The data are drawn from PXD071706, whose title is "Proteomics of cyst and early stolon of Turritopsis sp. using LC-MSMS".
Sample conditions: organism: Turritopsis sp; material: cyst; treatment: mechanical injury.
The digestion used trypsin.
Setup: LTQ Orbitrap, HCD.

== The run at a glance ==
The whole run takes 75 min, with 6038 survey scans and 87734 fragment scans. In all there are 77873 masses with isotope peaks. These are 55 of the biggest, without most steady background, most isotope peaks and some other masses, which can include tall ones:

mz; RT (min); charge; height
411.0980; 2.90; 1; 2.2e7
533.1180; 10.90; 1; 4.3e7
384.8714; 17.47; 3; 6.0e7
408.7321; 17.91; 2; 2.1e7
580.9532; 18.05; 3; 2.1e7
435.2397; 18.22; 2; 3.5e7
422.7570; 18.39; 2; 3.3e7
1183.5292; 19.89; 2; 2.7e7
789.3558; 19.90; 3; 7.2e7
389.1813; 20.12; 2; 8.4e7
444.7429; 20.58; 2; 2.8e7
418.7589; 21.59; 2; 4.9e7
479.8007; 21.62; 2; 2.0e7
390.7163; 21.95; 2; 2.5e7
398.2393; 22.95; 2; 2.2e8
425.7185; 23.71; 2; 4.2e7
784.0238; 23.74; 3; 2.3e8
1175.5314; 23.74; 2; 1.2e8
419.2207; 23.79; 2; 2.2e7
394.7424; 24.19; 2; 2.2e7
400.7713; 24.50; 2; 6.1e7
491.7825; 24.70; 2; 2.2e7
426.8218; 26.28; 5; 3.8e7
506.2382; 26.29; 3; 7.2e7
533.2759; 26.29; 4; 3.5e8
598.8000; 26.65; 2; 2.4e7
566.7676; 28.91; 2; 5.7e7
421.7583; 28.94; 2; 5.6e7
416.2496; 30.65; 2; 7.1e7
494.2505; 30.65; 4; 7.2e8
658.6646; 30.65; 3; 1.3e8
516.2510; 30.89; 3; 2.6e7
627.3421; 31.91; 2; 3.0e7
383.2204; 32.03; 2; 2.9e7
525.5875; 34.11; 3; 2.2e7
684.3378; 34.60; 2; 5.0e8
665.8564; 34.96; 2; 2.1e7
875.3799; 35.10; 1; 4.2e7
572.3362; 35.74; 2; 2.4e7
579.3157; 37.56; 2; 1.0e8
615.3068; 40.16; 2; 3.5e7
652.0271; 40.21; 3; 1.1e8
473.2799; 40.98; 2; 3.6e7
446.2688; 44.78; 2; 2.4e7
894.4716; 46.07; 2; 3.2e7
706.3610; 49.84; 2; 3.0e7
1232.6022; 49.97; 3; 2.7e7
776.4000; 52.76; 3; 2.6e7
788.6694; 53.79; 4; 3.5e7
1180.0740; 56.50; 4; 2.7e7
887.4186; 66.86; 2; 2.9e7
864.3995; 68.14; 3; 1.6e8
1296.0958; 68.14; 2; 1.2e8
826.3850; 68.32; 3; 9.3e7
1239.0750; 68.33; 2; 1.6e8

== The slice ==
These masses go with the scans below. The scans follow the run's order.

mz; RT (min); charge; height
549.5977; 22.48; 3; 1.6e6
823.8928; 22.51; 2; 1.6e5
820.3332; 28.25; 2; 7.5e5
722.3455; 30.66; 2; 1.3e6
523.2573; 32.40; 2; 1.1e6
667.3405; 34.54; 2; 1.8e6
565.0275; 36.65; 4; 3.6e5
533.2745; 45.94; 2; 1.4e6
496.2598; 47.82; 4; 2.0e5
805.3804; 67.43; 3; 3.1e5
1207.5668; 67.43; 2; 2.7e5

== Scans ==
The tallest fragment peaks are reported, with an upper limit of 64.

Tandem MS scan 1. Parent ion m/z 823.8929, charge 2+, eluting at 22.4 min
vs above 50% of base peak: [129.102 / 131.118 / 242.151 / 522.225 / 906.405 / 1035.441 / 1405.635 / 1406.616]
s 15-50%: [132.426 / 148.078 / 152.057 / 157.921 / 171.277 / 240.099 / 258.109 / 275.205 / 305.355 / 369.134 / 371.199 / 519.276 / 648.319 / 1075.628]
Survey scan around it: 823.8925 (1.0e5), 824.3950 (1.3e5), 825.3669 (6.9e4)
Annotated peaks: y(1)-H2O (129.10), internal QE-H2O (240.10), b(2) (242.15), internal QE (258.11), y(2) (275.21), b(3) (371.20), y(4) (519.28), y(5) (648.32), y(7) (906.41), y(8) (1035.44), y(11) (1405.64)
Possible sequences:
- LQEQLEEEEDEKK | confident

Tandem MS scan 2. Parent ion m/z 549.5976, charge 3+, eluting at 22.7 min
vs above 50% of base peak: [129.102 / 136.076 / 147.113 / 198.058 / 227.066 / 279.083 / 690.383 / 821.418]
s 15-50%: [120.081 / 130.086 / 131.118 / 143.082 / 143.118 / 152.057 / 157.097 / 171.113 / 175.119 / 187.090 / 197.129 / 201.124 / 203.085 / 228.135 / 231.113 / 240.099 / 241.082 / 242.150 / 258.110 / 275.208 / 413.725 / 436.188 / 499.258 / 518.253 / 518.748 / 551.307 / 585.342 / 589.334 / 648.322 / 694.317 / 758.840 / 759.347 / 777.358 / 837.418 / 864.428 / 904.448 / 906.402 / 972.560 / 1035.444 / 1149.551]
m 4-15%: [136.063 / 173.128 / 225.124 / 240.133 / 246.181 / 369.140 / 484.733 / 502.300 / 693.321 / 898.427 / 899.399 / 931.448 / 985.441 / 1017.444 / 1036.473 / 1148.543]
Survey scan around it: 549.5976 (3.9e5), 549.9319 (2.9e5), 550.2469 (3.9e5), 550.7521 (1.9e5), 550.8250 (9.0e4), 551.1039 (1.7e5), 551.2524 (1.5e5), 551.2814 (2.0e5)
Same neutral mass as scan 1, in a different charge state and at about the same time. The peaks in common include scan 1's b(2), y(2), y(5), y(7) and y(8).
Annotated peaks: y(1)-H2O (129.10), y(1)-NH3 (130.09), y(1) (147.11), b(2)-NH3 (225.12), b(2) (242.15), y(2) (275.21), b(4) (499.26), y(5) (648.32), y(11)-H2O^2 (694.32), y(12)-NH3^2 (758.84), y(6)-H2O (759.35), y(6) (777.36), y(7) (906.40), y(8)-H2O (1017.44), y(8) (1035.44), y(9) (1148.54), y(9) 13C (1149.55)
Possible sequences:
- LQEQLEEEEDEKK | confident

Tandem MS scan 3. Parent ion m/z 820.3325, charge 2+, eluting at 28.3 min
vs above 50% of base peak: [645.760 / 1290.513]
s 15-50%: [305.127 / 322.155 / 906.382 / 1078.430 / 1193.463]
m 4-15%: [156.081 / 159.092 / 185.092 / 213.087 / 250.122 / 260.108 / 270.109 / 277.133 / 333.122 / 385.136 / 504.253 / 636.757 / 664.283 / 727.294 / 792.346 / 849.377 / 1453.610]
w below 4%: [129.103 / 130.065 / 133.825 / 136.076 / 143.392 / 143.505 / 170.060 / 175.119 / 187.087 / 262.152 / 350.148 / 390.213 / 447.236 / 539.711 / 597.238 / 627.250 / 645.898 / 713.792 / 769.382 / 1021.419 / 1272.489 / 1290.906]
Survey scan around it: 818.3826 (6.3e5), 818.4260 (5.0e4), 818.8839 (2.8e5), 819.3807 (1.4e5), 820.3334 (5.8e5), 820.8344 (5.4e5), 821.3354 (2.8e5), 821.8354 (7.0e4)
Annotated peaks: immonium Y (136.08), immonium W (159.09), y(1) (175.12), internal PD-CO (185.09), internal PD (213.09), y(2) (262.15), internal PDG (270.11), a(2) (322.16), b(2) (350.15), internal PDGD (385.14), y(4) (390.21), y(5) (447.24), y(6) (504.25), y(12)^2 (539.71), y(13)^2 (597.24), y(14)-H2O^2 (636.76), y(14)^2 (645.76), y(7) (664.28), y(15)^2 (727.29), y(8) (792.35), y(9) (849.38), y(10) (906.38), y(11) (1021.42), y(12) (1078.43), y(13) (1193.46), y(14)-H2O (1272.49), y(14) (1290.51)
Possible sequences:
- WYPDGDGGQC[Carbamidomethyl]GGGASR | confident

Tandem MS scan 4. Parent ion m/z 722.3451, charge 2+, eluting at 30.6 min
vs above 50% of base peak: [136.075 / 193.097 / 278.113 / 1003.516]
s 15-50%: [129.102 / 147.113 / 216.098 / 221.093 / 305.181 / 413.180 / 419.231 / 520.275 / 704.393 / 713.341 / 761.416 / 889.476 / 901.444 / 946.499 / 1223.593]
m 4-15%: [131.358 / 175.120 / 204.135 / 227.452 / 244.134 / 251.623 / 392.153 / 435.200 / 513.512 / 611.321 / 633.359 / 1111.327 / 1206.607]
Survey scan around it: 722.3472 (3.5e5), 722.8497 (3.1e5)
Annotated peaks: y(1)-H2O (129.10), immonium Y (136.08), y(1) (147.11), a(2) (193.10), y(2) (204.14), internal TN (216.10), b(2) (221.09), b(3) (278.11), y(3) (305.18), y(4) (419.23), y(5) (520.28), y(6) (633.36), y(7) (704.39), precursor-H2O^2 (713.34), y(8) (761.42), y(10) (889.48), y(11) (946.50), y(12) (1003.52), y(14) (1223.59)
Possible sequences:
- GYGYGGGAGALTNTGK | confident

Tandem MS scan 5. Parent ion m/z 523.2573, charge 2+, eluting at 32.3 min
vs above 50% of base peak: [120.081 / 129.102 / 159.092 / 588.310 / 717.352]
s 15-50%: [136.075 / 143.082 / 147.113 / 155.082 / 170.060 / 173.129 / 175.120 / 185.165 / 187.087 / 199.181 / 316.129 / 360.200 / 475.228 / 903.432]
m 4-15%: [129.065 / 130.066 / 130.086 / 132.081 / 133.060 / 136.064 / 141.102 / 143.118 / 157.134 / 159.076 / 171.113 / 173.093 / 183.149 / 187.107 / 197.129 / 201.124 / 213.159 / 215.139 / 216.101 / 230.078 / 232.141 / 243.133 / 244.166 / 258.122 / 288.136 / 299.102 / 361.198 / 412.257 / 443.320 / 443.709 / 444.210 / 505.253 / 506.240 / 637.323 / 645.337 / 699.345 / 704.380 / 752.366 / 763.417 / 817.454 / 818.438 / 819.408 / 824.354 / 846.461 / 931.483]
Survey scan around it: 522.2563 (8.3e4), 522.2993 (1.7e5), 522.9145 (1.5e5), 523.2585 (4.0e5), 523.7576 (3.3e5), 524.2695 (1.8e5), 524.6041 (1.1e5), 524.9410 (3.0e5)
Annotated peaks: b(2) (143.08), immonium W (159.09), y(1) (175.12), y(2) (232.14), y(3) (360.20), y(7)-NH3^2 (443.71), y(7)-NH3^2 13C (444.21), y(4) (475.23), y(5) (588.31), y(6)-H2O (699.35), y(6) (717.35), y(7) (903.43)
Possible sequences:
- AAWELDQGR | confident

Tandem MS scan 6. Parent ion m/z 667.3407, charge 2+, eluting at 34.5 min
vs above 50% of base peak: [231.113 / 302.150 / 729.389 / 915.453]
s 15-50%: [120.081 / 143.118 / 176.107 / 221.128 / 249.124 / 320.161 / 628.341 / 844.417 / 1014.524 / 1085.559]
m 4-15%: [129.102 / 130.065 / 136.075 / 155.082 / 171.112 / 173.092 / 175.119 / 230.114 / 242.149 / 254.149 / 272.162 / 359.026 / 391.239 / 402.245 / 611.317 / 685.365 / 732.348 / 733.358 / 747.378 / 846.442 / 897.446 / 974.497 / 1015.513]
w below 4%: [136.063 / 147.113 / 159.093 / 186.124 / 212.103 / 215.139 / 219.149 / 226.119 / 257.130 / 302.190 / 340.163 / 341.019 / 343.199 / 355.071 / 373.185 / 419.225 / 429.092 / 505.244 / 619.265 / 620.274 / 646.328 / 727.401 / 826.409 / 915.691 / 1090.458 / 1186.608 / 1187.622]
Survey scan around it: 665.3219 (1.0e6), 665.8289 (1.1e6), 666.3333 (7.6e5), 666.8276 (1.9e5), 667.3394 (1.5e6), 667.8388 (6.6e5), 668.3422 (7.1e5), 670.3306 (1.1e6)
Annotated peaks: immonium F (120.08), internal AV-CO (143.12), internal TA-H2O (155.08), internal AV (171.11), internal TA (173.09), y(1) (175.12), a(2) (221.13), b(2)-H2O (231.11), internal AVA (242.15), b(2) (249.12), internal TAV-H2O (254.15), internal TAV (272.16), b(3)-H2O (302.15), b(3) (320.16), internal TAVA (343.20), y(3) (402.25), b(4) (419.23), y(5)-NH3 (611.32), y(5) (628.34), y(6) (729.39), y(7)-H2O (826.41), y(7) (844.42), y(8)-H2O (897.45), y(8) (915.45), y(9) (1014.52), y(10) (1085.56), y(11) (1186.61)
Possible sequences:
- FTAVADTPENLR | confident

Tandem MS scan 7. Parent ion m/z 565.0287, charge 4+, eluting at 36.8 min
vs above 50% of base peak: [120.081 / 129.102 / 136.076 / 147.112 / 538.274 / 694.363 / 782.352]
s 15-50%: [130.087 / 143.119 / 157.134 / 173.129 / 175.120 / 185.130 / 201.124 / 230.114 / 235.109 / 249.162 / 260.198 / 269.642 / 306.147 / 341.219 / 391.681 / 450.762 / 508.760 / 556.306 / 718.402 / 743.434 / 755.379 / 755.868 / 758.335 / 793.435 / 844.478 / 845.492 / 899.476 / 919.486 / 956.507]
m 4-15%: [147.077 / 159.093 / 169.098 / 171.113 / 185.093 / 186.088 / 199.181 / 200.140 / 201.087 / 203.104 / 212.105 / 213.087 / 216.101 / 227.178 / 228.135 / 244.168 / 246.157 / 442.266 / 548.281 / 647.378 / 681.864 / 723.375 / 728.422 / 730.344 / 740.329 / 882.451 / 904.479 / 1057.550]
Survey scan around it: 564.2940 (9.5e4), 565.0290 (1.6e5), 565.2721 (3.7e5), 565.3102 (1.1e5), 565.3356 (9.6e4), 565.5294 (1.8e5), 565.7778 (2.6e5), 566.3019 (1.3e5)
Annotated peaks: immonium Y (136.08), y(1) (175.12), y(3)-H2O^2 (212.11), internal AGT (230.11), y(4)^2 (269.64), y(4) (538.27), y(6) (694.36), a(7) (730.34), b(7)-H2O (740.33), b(7) (758.34), y(7) (793.44), y(8) (956.51), y(9) (1057.55)
Possible sequences:
- LTHMGSMVTNAGTYVGVPEHR | fairly confident

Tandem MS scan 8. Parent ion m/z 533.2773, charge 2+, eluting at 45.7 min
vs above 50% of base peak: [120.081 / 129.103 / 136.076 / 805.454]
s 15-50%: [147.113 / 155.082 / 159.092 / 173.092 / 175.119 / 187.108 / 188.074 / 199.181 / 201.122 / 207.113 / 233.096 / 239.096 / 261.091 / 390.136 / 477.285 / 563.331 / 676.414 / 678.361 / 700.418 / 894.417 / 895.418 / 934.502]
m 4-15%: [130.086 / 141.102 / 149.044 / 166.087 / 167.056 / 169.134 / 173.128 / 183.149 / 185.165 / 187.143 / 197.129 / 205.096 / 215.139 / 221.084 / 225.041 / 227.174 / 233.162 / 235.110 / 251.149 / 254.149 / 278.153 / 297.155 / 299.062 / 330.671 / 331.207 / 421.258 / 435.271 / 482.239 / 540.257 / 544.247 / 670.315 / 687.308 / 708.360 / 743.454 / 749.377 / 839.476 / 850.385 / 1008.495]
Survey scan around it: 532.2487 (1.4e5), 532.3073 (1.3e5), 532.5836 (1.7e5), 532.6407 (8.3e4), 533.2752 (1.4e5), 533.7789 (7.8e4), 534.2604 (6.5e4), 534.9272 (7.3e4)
Annotated peaks: no assignments
Possible sequences: no reliable match

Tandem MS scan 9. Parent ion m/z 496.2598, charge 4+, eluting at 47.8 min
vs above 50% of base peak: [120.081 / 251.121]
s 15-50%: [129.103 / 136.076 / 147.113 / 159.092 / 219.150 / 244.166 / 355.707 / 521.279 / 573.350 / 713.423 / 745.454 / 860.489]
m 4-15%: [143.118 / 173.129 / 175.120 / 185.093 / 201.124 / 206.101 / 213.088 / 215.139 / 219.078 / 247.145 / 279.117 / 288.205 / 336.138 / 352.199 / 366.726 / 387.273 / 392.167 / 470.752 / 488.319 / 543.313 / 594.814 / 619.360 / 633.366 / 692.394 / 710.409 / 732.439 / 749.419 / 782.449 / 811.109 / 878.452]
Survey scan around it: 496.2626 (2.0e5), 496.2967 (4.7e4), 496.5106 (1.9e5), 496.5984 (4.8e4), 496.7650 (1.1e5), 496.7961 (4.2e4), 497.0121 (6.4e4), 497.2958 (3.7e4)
Annotated peaks: immonium F (120.08), immonium W (159.09), y(1) (175.12), b(2) (215.14), b(3) (352.20), y(5)^2 (355.71), y(3) (387.27), y(7)^2 (470.75), y(8)^2 (521.28), y(4) (573.35), y(9)^2 (594.81), y(5) (710.41)
Possible sequences:
- LTHLEEAFTSE[Methyl]HWLVR | fairly confident

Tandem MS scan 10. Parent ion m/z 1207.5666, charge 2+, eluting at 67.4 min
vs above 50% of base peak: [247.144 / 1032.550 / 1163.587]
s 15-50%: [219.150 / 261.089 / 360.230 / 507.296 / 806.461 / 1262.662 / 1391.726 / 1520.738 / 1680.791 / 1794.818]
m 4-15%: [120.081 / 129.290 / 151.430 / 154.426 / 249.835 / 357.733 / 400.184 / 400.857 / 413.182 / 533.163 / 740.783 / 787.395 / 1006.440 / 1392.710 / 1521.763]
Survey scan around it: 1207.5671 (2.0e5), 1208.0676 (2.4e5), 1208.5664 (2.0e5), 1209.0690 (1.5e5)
Annotated peaks: immonium F (120.08), a(2) (219.15), b(2) (247.14), internal ME (261.09), b(3) (360.23), internal PEW (413.18), y(4) (507.30), internal ENC[Carbamidomethyl]E (533.16), y(6) (806.46), y(8) (1032.55), y(9) (1163.59), y(10) (1262.66), y(11) (1391.73), y(12) (1520.74), y(13) (1680.79), y(14) (1794.82)
Possible sequences:
- VFIMENC[Carbamidomethyl]EEVMPEWLNFVK | confident

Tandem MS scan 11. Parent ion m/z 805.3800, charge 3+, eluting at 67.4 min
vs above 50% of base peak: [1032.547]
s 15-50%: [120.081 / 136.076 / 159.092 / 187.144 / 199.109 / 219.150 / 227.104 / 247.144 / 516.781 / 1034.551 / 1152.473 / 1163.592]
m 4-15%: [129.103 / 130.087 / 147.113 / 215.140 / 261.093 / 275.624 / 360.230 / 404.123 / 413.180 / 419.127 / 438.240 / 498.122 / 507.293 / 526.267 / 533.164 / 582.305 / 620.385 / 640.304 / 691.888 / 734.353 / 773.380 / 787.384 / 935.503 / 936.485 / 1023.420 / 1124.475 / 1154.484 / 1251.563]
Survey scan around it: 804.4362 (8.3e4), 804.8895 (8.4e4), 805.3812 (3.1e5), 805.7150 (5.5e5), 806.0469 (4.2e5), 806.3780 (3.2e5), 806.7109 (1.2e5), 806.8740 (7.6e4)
The same neutral mass as scan 10, at another charge and at about the same time. The peaks in common include scan 10's b(2), b(3), y(4), y(8) and y(9).
Annotated peaks: immonium F (120.08), y(1)-H2O (129.10), y(1)-NH3 (130.09), y(1) (147.11), immonium W (159.09), internal PE-CO (199.11), a(2) (219.15), internal PE (227.10), b(2) (247.14), internal ME (261.09), b(3) (360.23), internal ENC[Carbamidomethyl] (404.12), internal PEW (413.18), internal C[Carbamidomethyl]EE (419.13), y(4) (507.29), y(8)^2 (516.78), internal PEWL (526.27), internal ENC[Carbamidomethyl]E (533.16), y(9)^2 (582.31), y(5) (620.39), b(6) (734.35), y(7) (935.50), b(8) (1023.42), y(8) (1032.55), a(9) (1124.48), b(9) (1152.47), y(9) (1163.59)
Possible sequences:
- VFIMENC[Carbamidomethyl]EEVMPEWLNFVK | confident

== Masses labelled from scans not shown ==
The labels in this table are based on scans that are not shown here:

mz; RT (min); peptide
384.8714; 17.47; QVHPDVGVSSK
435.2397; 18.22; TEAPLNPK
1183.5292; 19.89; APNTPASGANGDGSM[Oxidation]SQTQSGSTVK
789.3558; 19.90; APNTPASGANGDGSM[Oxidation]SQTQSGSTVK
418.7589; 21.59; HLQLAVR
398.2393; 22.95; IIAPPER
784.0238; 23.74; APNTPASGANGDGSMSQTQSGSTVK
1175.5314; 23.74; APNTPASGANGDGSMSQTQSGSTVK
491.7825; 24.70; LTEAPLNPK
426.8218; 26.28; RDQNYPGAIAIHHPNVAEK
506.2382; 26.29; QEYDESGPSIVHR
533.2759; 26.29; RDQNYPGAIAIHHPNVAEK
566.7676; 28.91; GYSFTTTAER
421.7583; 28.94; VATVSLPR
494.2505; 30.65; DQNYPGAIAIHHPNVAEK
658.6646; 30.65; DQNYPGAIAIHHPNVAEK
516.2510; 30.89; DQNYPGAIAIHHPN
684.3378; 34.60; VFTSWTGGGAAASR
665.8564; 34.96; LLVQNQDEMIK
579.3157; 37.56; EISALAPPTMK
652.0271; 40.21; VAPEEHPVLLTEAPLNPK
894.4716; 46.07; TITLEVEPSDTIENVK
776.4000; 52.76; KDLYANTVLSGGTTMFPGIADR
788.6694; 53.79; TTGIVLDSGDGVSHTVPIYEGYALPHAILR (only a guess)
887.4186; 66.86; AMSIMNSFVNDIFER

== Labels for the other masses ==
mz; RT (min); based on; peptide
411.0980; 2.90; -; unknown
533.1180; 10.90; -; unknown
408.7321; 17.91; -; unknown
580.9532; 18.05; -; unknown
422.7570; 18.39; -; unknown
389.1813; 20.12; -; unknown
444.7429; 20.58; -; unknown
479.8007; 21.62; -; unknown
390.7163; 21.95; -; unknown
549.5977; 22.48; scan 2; LQEQLEEEEDEKK
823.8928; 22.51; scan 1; LQEQLEEEEDEKK
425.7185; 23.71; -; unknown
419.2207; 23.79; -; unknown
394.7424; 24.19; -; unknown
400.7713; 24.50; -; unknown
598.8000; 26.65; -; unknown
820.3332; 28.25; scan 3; WYPDGDGGQC[Carbamidomethyl]GGGASR
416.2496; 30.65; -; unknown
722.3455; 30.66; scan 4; GYGYGGGAGALTNTGK
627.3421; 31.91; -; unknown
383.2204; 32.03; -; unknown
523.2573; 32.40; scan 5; AAWELDQGR
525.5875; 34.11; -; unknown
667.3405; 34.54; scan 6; FTAVADTPENLR
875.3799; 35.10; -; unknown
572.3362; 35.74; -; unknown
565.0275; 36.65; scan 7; LTHMGSMVTNAGTYVGVPEHR
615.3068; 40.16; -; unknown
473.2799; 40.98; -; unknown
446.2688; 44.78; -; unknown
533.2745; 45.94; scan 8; unknown
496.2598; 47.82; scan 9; LTHLEEAFTSE[Methyl]HWLVR
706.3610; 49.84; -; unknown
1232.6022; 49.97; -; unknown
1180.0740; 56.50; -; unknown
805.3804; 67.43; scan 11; VFIMENC[Carbamidomethyl]EEVMPEWLNFVK
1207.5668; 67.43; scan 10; VFIMENC[Carbamidomethyl]EEVMPEWLNFVK
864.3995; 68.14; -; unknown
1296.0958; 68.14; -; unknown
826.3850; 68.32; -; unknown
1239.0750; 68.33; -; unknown